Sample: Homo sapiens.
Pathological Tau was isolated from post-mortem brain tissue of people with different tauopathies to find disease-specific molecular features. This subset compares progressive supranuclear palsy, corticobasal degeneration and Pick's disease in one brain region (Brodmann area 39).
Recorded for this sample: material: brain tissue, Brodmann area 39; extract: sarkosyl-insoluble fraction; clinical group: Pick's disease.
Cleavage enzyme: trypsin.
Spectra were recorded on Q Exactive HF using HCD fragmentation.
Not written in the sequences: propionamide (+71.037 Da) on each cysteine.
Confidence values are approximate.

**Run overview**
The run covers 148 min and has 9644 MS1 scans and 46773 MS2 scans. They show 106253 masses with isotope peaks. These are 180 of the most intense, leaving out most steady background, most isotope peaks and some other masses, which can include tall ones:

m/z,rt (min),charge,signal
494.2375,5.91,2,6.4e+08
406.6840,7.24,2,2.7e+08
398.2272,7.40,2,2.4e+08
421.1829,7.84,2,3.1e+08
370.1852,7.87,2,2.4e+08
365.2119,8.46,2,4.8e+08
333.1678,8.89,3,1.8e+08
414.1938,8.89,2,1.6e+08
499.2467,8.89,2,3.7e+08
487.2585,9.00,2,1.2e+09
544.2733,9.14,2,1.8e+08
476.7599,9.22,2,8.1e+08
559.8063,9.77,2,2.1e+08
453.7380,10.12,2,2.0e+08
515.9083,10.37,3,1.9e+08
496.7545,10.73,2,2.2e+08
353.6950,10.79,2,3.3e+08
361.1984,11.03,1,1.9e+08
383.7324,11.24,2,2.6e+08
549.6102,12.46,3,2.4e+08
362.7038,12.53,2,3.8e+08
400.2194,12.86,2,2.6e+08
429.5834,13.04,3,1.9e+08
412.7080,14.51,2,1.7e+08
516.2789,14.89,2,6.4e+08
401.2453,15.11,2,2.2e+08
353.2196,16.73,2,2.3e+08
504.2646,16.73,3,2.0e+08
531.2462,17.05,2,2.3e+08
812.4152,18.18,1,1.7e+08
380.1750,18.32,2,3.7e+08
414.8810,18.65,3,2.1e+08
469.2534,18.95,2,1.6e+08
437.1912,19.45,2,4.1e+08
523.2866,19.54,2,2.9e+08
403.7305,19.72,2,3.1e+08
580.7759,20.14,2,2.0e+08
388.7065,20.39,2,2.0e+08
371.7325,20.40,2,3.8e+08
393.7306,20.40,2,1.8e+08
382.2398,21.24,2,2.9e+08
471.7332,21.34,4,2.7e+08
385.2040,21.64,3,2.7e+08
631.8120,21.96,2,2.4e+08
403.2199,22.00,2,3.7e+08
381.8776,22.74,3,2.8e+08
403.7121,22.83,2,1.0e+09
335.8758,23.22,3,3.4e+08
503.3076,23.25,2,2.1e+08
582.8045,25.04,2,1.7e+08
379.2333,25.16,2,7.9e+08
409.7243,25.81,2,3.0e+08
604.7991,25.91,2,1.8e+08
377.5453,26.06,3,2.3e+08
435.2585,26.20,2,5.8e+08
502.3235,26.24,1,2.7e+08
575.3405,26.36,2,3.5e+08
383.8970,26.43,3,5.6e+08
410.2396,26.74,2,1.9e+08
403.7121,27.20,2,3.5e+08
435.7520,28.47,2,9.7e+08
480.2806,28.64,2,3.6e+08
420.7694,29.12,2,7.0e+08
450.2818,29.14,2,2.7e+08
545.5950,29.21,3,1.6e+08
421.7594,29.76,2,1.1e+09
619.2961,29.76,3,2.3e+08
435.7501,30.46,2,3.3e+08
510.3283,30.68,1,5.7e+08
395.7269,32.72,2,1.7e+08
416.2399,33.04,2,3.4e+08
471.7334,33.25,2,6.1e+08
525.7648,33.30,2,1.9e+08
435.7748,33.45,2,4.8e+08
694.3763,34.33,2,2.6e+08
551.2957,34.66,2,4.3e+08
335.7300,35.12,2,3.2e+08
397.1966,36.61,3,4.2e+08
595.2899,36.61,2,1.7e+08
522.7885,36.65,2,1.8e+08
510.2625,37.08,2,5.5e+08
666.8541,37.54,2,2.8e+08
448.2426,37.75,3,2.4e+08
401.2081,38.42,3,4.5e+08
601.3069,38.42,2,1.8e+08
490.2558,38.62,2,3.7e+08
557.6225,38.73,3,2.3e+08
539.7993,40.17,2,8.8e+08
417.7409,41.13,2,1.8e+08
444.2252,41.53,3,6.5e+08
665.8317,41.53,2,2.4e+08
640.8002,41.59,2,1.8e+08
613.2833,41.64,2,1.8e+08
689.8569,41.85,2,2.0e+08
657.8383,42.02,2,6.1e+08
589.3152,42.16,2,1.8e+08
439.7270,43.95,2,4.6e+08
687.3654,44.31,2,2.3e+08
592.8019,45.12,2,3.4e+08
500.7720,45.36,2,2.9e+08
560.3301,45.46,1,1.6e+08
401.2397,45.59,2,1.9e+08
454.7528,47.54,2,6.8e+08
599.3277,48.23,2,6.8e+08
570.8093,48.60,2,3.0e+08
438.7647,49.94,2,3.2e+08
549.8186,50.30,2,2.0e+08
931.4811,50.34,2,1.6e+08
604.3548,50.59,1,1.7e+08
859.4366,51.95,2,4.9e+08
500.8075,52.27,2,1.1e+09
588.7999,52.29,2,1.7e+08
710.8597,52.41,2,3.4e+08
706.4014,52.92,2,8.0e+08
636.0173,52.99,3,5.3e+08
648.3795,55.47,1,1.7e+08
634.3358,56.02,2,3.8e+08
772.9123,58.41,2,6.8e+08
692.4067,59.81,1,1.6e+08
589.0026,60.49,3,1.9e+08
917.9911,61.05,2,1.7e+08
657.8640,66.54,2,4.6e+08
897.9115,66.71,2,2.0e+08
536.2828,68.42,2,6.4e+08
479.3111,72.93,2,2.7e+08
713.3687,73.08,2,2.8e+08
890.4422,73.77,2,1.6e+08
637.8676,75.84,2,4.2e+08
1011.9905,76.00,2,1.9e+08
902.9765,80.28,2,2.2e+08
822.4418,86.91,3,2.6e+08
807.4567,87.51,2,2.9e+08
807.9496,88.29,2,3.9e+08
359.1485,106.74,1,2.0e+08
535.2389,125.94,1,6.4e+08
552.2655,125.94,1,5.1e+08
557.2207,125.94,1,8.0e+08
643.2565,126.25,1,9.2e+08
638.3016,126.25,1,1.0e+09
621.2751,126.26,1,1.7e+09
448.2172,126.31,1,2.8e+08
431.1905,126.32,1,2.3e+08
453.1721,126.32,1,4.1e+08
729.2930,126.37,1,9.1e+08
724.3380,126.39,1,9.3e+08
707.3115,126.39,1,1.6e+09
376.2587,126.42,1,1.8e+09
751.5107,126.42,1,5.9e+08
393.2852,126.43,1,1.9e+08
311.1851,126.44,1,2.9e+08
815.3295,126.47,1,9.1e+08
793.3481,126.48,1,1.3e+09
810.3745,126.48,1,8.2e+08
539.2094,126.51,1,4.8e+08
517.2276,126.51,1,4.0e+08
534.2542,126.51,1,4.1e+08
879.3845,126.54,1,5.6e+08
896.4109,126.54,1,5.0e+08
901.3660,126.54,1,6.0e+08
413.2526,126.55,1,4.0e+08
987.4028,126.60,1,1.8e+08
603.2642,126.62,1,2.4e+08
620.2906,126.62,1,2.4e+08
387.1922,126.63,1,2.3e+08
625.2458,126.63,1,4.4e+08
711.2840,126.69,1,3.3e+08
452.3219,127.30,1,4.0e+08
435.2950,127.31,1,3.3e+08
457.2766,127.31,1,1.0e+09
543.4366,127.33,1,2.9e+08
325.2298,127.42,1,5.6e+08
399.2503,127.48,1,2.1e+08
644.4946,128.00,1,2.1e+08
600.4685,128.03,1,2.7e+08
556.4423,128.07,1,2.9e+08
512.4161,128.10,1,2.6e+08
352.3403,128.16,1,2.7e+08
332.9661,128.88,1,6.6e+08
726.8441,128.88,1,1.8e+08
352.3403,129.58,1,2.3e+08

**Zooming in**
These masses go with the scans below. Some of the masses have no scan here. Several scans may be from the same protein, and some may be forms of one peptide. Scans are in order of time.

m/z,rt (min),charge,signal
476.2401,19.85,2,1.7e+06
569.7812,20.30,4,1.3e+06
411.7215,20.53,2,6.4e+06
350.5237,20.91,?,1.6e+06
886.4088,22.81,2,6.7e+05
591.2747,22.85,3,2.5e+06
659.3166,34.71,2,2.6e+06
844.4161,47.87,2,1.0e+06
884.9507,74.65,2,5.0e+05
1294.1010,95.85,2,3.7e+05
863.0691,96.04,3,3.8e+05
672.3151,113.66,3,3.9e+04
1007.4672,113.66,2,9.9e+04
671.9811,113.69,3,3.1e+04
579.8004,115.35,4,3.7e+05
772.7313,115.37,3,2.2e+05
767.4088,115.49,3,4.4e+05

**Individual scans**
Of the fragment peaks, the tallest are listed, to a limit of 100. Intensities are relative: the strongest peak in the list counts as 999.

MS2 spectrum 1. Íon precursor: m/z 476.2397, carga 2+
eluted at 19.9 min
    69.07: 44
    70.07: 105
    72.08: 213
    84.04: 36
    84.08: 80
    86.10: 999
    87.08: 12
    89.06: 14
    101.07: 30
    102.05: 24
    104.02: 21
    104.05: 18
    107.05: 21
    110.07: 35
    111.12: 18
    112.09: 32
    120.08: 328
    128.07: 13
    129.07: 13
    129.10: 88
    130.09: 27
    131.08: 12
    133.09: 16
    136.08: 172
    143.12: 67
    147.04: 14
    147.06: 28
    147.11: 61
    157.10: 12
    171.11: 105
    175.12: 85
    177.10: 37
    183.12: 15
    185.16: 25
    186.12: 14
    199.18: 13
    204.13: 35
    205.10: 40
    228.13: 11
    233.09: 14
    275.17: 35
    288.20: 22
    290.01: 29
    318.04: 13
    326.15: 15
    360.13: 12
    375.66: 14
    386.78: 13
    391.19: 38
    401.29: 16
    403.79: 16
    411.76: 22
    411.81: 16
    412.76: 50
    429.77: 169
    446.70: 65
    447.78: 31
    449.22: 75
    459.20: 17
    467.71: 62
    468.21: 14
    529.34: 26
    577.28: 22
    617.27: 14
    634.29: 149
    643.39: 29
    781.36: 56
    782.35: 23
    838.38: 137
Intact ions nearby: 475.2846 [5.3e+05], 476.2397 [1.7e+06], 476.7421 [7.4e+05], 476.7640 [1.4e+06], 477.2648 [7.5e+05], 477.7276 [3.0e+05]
Fragment matches:
147.11 y1
204.13 y2
275.17 y3
449.22 y4
577.28 y5
634.29 y6
781.36 y7
391.19 y7^2
838.38 y8
171.11 b2
129.10 y1-H2O
130.09 y1-NH3
186.12 y2-H2O
617.27 y6-NH3
143.12 a2
129.07 int(AG)
177.10 int(GF-CO)
205.10 int(GF)
360.13 int(GQC)
84.04 immonium Q-NH3
84.08 immonium K-NH3
86.10 immonium L/I
101.07 immonium Q
120.08 immonium F
Hits:
1. IGFGQCAGK: 99%
From: Fumarylacetoacetase (FAH, P16930)

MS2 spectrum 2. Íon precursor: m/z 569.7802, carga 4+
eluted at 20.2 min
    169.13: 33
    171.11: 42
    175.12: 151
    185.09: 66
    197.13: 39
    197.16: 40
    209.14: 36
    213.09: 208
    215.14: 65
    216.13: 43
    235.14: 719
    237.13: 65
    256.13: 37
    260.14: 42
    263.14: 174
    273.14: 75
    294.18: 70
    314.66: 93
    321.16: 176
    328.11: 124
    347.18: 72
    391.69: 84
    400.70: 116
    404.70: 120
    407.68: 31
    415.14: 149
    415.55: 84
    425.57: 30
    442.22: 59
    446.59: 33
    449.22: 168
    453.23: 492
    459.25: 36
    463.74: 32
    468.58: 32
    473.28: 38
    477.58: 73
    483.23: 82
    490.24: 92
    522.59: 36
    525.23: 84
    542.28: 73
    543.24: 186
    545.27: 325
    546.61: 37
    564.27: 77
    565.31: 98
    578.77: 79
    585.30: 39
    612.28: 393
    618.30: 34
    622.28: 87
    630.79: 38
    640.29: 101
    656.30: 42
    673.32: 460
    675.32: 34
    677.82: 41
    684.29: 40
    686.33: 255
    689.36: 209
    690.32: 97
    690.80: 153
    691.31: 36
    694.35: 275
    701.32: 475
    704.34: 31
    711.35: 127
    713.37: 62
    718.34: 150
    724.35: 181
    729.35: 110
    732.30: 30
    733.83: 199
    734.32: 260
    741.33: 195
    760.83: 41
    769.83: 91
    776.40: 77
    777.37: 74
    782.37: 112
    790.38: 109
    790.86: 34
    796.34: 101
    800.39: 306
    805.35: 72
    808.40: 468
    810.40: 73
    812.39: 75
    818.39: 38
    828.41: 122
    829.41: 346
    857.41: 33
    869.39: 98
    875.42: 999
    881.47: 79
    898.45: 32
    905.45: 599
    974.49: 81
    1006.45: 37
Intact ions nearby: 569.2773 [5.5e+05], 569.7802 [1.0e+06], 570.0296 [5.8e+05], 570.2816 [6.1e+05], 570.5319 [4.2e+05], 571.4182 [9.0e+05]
Fragment matches:
321.16 y2
449.22 y4
612.28 y5
711.35 y6
808.40 y7
404.70 y7^2
905.45 y8
453.23 y8^2
618.30 y11^2
724.35 y13^2
483.23 y13^3
442.22 b4
701.32 b6
829.41 b7
463.74 b8^2
578.77 b10^2
622.28 b11^2
686.33 b12^2
490.24 b13^3
522.59 b14^3
237.13 b2-NH3
684.29 b6-NH3
812.39 b7-NH3
673.32 a6
294.18 int(PPV)
328.11 int(PDD)
415.14 int(PDDS)
543.24 int(PDDSK)
585.30 int(PPVYGA)
640.29 int(PDDSKP)
Hits:
1. RPMGQMKPDDSKPPVYGACK: 99%
From: Fumarylacetoacetase (FAH, P16930)

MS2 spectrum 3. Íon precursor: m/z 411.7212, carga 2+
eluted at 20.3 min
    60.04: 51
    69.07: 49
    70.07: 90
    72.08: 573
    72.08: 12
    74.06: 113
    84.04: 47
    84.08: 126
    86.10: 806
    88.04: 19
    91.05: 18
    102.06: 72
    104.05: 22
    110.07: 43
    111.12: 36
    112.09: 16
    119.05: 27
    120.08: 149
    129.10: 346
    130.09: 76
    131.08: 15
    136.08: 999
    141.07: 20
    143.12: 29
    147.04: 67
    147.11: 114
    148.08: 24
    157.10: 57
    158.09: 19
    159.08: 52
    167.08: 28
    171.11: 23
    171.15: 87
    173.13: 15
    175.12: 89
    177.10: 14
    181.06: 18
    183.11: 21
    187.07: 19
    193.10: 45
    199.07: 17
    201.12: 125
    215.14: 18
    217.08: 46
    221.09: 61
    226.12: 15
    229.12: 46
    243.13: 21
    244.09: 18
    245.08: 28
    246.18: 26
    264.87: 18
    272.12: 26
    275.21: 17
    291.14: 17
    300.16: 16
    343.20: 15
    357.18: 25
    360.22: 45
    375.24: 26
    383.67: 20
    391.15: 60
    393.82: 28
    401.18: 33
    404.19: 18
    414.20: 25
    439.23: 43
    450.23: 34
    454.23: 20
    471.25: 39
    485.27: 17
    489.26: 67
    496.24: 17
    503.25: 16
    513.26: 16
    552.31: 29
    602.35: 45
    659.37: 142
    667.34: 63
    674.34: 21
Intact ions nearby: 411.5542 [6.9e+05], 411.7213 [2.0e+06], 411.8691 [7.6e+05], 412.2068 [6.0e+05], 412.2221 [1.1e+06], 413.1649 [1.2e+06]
Fragment matches:
147.11 y1
246.18 y2
360.22 y3
489.26 y4
602.35 y5
659.37 y6
221.09 b2
129.10 y1-H2O
130.09 y1-NH3
343.20 y3-NH3
471.25 y4-H2O
193.10 a2
143.12 int(GI-CO)
171.11 int(GI)
215.14 int(IE-CO)
243.13 int(IE)
244.09 int(EN)
300.16 int(GIE)
357.18 int(IEN)
414.20 int(GIEN)
72.08 immonium V
84.04 immonium E-H2O
84.08 immonium K-NH3
86.10 immonium L/I
102.06 immonium E
136.08 immonium Y
Hits:
1. YGIENVK: 99%
From: Glutathione reductase, mitochondrial (GSR, P00390)

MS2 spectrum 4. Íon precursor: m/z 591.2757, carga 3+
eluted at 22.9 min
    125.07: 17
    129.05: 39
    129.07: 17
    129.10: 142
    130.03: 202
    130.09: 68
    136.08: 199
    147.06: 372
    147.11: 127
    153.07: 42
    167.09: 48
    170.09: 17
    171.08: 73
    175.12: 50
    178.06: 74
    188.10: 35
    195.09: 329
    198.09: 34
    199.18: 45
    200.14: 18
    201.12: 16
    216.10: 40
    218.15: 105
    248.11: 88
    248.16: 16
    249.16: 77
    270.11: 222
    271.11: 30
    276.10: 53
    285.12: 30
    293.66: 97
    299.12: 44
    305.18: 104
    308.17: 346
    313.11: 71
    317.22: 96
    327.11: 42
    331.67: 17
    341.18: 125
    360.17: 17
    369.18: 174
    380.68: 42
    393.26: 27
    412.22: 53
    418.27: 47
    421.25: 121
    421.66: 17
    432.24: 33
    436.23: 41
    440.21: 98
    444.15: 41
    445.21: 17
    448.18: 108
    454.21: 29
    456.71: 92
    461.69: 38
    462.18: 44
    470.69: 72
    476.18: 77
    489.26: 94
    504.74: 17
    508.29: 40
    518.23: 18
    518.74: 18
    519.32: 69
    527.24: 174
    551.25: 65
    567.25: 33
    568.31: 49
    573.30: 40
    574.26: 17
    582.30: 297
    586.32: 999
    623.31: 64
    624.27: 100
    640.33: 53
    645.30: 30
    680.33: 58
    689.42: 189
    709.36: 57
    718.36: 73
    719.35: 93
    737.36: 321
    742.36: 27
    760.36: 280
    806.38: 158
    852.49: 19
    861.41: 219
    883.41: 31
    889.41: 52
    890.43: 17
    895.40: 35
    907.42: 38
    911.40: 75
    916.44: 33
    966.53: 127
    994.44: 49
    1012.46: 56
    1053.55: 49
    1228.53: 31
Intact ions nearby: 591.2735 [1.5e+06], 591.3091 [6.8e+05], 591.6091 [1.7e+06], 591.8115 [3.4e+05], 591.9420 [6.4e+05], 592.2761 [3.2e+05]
Fragment matches:
147.11 y1
218.15 y2
317.22 y3
432.24 y4
489.26 y5
586.32 y6
293.66 y6^2
760.36 y7
380.68 y7^2
861.41 y8
518.23 y9^2
195.09 b2
308.17 b3
421.25 b4
508.29 b5
623.31 b6
680.33 b7
737.36 b8
911.40 b9
1012.46 b10
129.10 y1-H2O
130.09 y1-NH3
200.14 y2-H2O
201.12 y2-NH3
568.31 y6-H2O
331.67 b7-H2O^2
719.35 b8-H2O
360.17 b8-H2O^2
994.44 b10-H2O
167.09 a2
393.26 a4
709.36 a8
883.41 a9
248.11 int(CT-CO)
270.11 int(PGD)
276.10 int(CT)
369.18 int(PGDV)
440.21 int(PGDVA)
444.15 int(CPGD)
518.74 y9^2 13C
Hits:
1. GHIISDGGCTCPGDVAK: 99%
From: GMP reductase 1 (GMPR, P36959)

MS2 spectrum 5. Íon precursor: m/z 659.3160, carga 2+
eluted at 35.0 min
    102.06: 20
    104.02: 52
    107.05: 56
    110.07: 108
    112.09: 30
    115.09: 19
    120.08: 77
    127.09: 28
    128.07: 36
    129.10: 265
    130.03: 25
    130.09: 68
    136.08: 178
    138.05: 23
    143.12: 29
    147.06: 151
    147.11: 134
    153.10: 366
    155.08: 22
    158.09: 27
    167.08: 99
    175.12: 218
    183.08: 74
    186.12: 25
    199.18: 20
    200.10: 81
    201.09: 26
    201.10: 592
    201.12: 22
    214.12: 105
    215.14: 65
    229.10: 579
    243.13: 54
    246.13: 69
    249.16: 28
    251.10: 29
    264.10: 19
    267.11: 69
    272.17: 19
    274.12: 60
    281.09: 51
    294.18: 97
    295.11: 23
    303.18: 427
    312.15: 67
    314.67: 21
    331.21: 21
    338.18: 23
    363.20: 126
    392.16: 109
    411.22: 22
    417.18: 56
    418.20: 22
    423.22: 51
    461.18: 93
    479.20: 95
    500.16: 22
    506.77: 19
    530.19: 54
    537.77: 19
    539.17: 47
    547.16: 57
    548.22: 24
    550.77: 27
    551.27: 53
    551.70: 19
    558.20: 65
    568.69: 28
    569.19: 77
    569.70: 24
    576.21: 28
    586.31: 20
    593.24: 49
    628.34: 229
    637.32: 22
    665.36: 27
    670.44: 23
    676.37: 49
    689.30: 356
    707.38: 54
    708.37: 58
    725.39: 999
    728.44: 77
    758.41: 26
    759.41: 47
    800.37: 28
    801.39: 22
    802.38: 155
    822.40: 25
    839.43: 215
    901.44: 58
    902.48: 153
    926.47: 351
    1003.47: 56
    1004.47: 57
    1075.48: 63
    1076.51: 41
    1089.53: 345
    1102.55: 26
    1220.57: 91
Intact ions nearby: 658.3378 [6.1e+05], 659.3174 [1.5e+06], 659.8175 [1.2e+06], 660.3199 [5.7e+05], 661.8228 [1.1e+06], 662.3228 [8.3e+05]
Fragment matches:
175.12 y1
689.30 y5
802.38 y6
901.44 y7
1075.48 y8
243.13 b2
417.18 b3
158.09 y1-NH3
708.37 b6-H2O
215.14 a2
102.06 immonium E
112.09 immonium R-NH3
Hits:
1. IECVLPENCR: 90%
From: Regucalcin (RGN, Q15493)

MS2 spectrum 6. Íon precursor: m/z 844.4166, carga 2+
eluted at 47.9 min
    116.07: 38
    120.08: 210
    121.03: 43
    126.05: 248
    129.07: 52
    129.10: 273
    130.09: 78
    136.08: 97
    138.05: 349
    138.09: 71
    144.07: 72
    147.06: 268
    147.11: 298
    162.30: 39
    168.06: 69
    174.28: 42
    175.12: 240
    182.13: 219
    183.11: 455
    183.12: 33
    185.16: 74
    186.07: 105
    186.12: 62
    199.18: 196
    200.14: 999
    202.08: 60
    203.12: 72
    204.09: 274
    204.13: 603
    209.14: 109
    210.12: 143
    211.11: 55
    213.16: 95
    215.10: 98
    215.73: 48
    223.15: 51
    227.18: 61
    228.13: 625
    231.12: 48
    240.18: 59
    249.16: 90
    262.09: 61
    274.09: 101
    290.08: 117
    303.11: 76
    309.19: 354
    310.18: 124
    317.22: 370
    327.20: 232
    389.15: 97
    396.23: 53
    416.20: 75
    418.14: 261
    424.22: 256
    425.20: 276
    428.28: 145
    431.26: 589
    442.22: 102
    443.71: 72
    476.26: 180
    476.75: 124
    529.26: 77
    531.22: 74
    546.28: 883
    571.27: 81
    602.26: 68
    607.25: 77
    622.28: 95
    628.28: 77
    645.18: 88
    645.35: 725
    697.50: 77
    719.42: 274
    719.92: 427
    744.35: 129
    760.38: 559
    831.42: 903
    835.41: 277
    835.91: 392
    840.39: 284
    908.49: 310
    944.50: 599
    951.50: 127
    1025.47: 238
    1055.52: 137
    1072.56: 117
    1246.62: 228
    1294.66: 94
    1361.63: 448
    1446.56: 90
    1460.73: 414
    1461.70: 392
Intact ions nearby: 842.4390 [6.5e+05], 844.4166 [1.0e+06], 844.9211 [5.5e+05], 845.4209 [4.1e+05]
Fragment matches:
147.11 y1
204.13 y2
317.22 y3
431.26 y4
546.28 y5
645.35 y6
760.38 y7
831.42 y8
944.50 y9
1072.56 y10
1361.63 y12
228.13 b2
327.20 b3
442.22 b4
129.10 y1-H2O
130.09 y1-NH3
186.12 y2-H2O
529.26 y5-NH3
210.12 b2-H2O
211.11 b2-NH3
309.19 b3-H2O
310.18 b3-NH3
424.22 b4-H2O
425.20 b4-NH3
840.39 b7-NH3
1025.47 b9-H2O
200.14 a2
835.41 precursor-H2O^2
835.91 precursor-NH3^2
215.10 int(VD)
262.09 int(DC-CO)
290.08 int(DC)
303.11 int(CQ)
389.15 int(VDC)
416.20 int(CQL)
418.14 int(DCQ)
531.22 int(DCQL)
Hits:
1. QVVDCQLADVN(deam)NIGK: 90%
2. QVVDCQLADVNN(deam)IGK: 10%
Positional isomers that this scan does not fully resolve.
From: Cytosol aminopeptidase (LAP3, P28838)

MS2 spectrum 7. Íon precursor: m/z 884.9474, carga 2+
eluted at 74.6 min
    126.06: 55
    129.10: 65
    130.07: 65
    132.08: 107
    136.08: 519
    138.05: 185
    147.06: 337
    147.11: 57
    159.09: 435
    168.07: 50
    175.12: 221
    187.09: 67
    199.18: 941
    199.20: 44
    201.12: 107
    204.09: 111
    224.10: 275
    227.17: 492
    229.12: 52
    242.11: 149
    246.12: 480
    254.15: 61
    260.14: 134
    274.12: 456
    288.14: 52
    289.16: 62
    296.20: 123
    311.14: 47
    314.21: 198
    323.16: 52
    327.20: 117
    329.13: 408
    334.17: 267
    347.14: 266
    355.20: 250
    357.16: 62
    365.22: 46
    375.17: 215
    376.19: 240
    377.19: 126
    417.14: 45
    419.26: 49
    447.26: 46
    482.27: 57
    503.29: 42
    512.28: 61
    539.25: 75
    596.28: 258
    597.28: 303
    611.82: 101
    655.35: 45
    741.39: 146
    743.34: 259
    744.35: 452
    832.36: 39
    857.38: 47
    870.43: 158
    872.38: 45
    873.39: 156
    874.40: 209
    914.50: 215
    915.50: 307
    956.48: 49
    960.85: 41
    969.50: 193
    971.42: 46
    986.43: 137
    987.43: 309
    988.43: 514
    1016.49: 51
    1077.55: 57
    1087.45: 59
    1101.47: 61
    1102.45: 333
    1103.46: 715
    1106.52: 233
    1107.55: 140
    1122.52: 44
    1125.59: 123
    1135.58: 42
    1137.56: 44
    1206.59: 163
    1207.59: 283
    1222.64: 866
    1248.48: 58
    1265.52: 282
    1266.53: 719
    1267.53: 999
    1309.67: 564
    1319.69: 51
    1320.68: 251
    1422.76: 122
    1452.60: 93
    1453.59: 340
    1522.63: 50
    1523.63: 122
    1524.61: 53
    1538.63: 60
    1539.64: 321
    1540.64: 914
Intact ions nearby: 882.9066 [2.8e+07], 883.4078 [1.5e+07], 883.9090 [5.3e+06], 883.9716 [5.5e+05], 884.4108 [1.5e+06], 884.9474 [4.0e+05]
Fragment matches:
147.11 y1
365.22 y3
512.28 y4
741.39 y6
870.43 y7
969.50 y8
1125.59 y10
1222.64 y11
611.82 y11^2
1309.67 y12
655.35 y12^2
1422.76 y13
347.14 b3
129.10 y1-H2O
329.13 b3-H2O
Hits:
1. ATCISPGVVETQFAFK: 99%
From: Dehydrogenase/reductase SDR family member 11 (DHRS11, Q6UWP2)

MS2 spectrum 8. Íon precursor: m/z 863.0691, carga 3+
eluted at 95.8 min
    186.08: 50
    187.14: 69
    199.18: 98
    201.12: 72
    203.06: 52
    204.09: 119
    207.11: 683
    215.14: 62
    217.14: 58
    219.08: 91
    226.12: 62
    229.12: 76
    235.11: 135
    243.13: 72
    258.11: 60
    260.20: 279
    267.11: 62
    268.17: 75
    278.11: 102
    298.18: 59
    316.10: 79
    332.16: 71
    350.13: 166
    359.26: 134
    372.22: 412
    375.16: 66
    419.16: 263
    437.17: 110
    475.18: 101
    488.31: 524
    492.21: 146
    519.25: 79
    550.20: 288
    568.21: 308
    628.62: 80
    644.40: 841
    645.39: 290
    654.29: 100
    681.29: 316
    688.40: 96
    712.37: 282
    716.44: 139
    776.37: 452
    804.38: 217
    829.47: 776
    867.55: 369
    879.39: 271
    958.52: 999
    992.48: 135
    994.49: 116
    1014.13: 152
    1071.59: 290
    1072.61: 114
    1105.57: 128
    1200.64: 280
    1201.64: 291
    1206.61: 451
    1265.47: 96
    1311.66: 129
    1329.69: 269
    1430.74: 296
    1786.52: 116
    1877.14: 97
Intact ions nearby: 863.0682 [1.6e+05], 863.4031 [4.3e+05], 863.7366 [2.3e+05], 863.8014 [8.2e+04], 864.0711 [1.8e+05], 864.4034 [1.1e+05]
Fragment matches:
260.20 y2
359.26 y3
488.31 y4
644.40 y6
829.47 y8
958.52 y9
1071.59 y10
1200.64 y11
1329.69 y12
1430.74 y13
235.11 b2
350.13 b3
437.17 b4
568.21 b5
681.29 b6
1311.66 y12-H2O
419.16 b4-H2O
550.20 b5-H2O
207.11 a2
201.12 int(IS)
203.06 int(DS)
215.14 int(EL-CO)
219.08 int(SM)
229.12 int(VE)
243.13 int(EL)
332.16 int(SMI)
1201.64 y11 13C
Hits:
1. SFDSMISTNCTEELENAGVEVLK: 99%
From: Glutathione reductase, mitochondrial (GSR, P00390)

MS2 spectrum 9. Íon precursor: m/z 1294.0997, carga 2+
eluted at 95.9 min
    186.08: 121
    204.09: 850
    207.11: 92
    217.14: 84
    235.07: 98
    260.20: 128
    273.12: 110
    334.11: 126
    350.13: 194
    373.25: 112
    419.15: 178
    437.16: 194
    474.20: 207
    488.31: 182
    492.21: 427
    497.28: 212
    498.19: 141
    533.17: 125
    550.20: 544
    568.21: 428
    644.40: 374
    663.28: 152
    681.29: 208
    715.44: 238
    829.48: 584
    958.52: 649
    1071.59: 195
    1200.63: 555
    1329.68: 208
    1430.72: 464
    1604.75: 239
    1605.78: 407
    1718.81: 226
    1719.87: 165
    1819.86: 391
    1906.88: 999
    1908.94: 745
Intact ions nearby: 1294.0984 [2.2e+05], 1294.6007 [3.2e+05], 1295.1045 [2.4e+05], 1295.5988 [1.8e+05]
Same neutral mass as scan 8, at another charge and at about the same time. The peaks in common include that scan's y4, y6, y8, y9, y10, y11, y12 and y13.
Fragment matches:
260.20 y2
488.31 y4
644.40 y6
715.44 y7
829.48 y8
958.52 y9
1071.59 y10
1200.63 y11
1329.68 y12
1430.72 y13
1604.75 y14
1718.81 y15
1819.86 y16
1906.88 y17
350.13 b3
437.16 b4
568.21 b5
681.29 b6
419.15 b4-H2O
550.20 b5-H2O
663.28 b6-H2O
207.11 a2
334.11 int(DSM)
Hits:
1. SFDSMISTNCTEELENAGVEVLK: 99%
From: Glutathione reductase, mitochondrial (GSR, P00390)

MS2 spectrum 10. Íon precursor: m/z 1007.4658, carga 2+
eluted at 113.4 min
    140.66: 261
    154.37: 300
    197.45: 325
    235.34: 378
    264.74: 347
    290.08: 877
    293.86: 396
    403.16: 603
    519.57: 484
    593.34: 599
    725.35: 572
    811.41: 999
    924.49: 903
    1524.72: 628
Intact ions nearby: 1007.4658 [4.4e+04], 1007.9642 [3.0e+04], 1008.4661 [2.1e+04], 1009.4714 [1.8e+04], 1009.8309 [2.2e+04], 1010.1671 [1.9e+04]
Fragment matches:
593.34 y5
811.41 y7
924.49 y8
1524.72 y13
290.08 b2
403.16 b3
Hits:
1. CDLSNEEDILSMFSAIR: 90%
From: Dehydrogenase/reductase SDR family member 11 (DHRS11, Q6UWP2)

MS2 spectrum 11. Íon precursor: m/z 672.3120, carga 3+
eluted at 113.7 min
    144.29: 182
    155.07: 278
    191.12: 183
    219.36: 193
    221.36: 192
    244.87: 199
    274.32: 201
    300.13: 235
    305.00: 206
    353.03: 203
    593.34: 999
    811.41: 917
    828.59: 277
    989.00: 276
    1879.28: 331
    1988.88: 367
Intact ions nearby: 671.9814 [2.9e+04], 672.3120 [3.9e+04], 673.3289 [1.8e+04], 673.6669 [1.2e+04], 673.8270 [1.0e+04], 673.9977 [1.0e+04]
Fragment matches:
593.34 y5
811.41 y7
Hits:
1. CDLSNEEDILSMFSAIR with an M+1 precursor: 50%
2. CDLSN(deam)EEDILSMFSAIR: 10%
3. something unlisted: 40%
A deamidated peptide is hard to tell from a heavier isotope of the unmodified one.
From: Dehydrogenase/reductase SDR family member 11 (DHRS11, Q6UWP2), if the peptide is right

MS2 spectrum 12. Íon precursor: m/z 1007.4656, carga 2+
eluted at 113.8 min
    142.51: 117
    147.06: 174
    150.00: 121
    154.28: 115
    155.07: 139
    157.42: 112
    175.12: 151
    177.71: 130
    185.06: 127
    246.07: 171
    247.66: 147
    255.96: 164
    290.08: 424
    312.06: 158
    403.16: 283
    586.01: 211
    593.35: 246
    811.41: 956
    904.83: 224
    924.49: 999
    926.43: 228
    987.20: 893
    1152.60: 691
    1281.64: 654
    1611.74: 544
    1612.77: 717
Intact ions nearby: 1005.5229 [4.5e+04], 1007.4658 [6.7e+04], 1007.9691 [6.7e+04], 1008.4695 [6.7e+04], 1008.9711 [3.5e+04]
The same precursor as scan 10 and at about the same time. Shared peaks include scan 10's b2, b3, y5, y7 and y8.
Fragment matches:
175.12 y1
593.35 y5
811.41 y7
924.49 y8
1152.60 y10
1281.64 y11
1611.74 y14
290.08 b2
403.16 b3
147.06 a1
Hits:
1. CDLSNEEDILSMFSAIR: 99%
From: Dehydrogenase/reductase SDR family member 11 (DHRS11, Q6UWP2)

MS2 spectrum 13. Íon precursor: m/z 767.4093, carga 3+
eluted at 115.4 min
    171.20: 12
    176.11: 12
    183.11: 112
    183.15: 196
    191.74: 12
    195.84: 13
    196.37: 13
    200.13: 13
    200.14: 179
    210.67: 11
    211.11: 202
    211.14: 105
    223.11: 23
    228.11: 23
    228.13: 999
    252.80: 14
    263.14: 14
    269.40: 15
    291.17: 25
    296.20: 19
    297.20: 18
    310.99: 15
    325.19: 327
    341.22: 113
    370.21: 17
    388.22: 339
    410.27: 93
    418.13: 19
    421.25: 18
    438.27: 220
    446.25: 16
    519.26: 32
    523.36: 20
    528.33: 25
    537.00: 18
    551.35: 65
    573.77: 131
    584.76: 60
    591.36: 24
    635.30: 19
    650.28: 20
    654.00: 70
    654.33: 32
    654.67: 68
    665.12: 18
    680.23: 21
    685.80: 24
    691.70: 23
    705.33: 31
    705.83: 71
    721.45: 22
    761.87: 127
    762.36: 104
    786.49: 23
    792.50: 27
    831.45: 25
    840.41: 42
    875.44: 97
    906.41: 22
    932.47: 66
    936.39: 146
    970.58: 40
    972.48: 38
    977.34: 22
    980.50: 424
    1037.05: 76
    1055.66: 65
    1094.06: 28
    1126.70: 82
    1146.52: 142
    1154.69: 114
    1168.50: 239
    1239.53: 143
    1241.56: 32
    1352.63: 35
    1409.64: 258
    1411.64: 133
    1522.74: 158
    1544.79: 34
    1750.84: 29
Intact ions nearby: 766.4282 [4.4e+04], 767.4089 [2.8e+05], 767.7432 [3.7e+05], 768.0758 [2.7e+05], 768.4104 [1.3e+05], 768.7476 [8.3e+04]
Fragment matches: no ion series assigned
Hits: unknown

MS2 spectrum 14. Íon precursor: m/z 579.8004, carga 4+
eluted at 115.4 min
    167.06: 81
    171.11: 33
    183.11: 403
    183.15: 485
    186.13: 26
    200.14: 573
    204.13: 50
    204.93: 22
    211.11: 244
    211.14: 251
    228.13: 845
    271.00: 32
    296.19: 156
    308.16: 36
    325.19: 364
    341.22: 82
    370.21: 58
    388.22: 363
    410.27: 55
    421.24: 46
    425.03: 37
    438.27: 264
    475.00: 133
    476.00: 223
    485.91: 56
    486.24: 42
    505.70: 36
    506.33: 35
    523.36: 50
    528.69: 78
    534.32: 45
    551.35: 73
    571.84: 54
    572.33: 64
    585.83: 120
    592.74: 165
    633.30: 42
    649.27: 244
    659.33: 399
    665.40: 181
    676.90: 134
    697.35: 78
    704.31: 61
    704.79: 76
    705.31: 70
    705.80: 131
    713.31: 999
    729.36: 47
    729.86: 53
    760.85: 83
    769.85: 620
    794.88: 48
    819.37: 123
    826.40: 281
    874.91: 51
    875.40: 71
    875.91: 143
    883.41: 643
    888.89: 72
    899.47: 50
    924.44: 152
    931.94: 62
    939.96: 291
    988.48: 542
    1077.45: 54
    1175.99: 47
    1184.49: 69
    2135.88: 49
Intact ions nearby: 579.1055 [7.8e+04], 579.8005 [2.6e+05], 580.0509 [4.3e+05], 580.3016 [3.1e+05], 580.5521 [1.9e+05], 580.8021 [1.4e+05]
Fragment matches:
204.13 y2
388.22 y4
633.30 y6
1184.49 y10
592.74 y10^2
713.31 y13^2
769.85 y14^2
826.40 y15^2
883.41 y16^2
939.96 y17^2
988.48 y18^2
228.13 b2
341.22 b3
438.27 b4
551.35 b5
665.40 b6
370.21 y4-H2O
704.31 y13-H2O^2
704.79 y13-NH3^2
760.85 y14-H2O^2
874.91 y16-NH3^2
211.11 b2-NH3
421.24 b4-NH3
534.32 b5-NH3
200.14 a2
410.27 a4
523.36 a5
171.11 int(IG)
183.15 int(LP-CO)
211.14 int(LP)
325.19 int(NLP)
Hits:
1. LNLPINIIGLAPLCENMPSGK, carrying a calcium ion in place of two protons (+37.947 Da) at an undetermined site: 90%
From: Cytosol aminopeptidase (LAP3, P28838)

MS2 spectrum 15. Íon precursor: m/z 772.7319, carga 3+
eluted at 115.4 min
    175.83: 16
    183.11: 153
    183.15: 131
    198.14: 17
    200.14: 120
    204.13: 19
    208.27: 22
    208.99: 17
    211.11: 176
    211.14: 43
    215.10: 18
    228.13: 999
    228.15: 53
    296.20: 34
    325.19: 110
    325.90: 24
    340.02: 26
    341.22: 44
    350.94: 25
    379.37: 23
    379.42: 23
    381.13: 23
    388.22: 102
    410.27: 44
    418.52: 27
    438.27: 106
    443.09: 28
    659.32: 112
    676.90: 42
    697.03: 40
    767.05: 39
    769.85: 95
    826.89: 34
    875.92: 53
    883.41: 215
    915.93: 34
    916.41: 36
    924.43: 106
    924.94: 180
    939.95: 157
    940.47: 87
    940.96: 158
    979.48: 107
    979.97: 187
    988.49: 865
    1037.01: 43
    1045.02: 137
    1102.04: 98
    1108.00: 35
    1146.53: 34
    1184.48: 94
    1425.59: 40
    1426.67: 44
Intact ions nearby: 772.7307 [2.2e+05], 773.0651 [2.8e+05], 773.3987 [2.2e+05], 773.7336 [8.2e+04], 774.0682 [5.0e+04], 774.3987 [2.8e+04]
Same neutral mass as scan 14, in a different charge state and at about the same time. The peaks in common include scan 14's b4, y2, y4, y10, y14^2, y16^2, y17^2 and y18^2.
Fragment matches:
204.13 y2
388.22 y4
1184.48 y10
1425.59 y13
769.85 y14^2
883.41 y16^2
939.95 y17^2
988.49 y18^2
659.32 y18^3
1045.02 y19^2
1102.04 y20^2
228.13 b2
341.22 b3
438.27 b4
979.48 y18-H2O^2
979.97 y18-NH3^2
211.11 b2-NH3
200.14 a2
410.27 a4
767.05 precursor-NH3^3
183.15 int(LP-CO)
211.14 int(LP)
325.19 int(NLP)
Hits:
1. LNLPINIIGLAPLCENMPSGK with a calcium ion in place of two protons (+37.947 Da) (unlocalised): 90%
From: Cytosol aminopeptidase (LAP3, P28838)

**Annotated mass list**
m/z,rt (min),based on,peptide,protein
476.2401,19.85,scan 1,IGFGQCAGK,FAH
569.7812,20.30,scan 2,RPMGQMKPDDSKPPVYGACK,FAH
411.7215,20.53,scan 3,YGIENVK,GSR
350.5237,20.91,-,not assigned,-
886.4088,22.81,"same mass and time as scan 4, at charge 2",GHIISDGGCTCPGDVAK,GMPR
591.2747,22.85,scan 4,GHIISDGGCTCPGDVAK,GMPR
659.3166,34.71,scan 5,IECVLPENCR,RGN
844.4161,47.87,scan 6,QVVDCQLADVN(deam)NIGK (site uncertain),LAP3
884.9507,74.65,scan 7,ATCISPGVVETQFAFK,DHRS11
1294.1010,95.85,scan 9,SFDSMISTNCTEELENAGVEVLK,GSR
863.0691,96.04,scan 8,SFDSMISTNCTEELENAGVEVLK,GSR
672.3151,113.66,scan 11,CDLSNEEDILSMFSAIR with an M+1 precursor (uncertain),"DHRS11, if the peptide is right"
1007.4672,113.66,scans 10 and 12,CDLSNEEDILSMFSAIR,DHRS11
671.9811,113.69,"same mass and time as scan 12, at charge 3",CDLSNEEDILSMFSAIR,DHRS11
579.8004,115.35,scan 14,LNLPINIIGLAPLCENMPSGK + a calcium ion in place of two protons (+37.947 Da) (site open),LAP3
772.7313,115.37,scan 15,LNLPINIIGLAPLCENMPSGK + a calcium ion in place of two protons (+37.947 Da) (site open),LAP3
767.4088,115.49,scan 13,not assigned,-

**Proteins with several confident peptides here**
- Scans 1 and 2: 2 peptides of Fumarylacetoacetase (FAH, P16930). These scans cover residues 175-194 and 403-411 of its 419 residues.
- Scans 3, 8 and 9: 2 peptides of Glutathione reductase, mitochondrial (GSR, P00390). These scans cover residues 269-291 and 435-441 of its 522 residues.
- Scans 6, 14 and 15: 2 peptides of Cytosol aminopeptidase (LAP3, P28838). These scans cover residues 322-342 and 441-455 of its 519 residues.
- Scans 7, 10 and 12: 2 peptides of Dehydrogenase/reductase SDR family member 11 (DHRS11, Q6UWP2). These scans cover residues 69-85 and 193-208 of its 260 residues. Scan 11 may belong here too.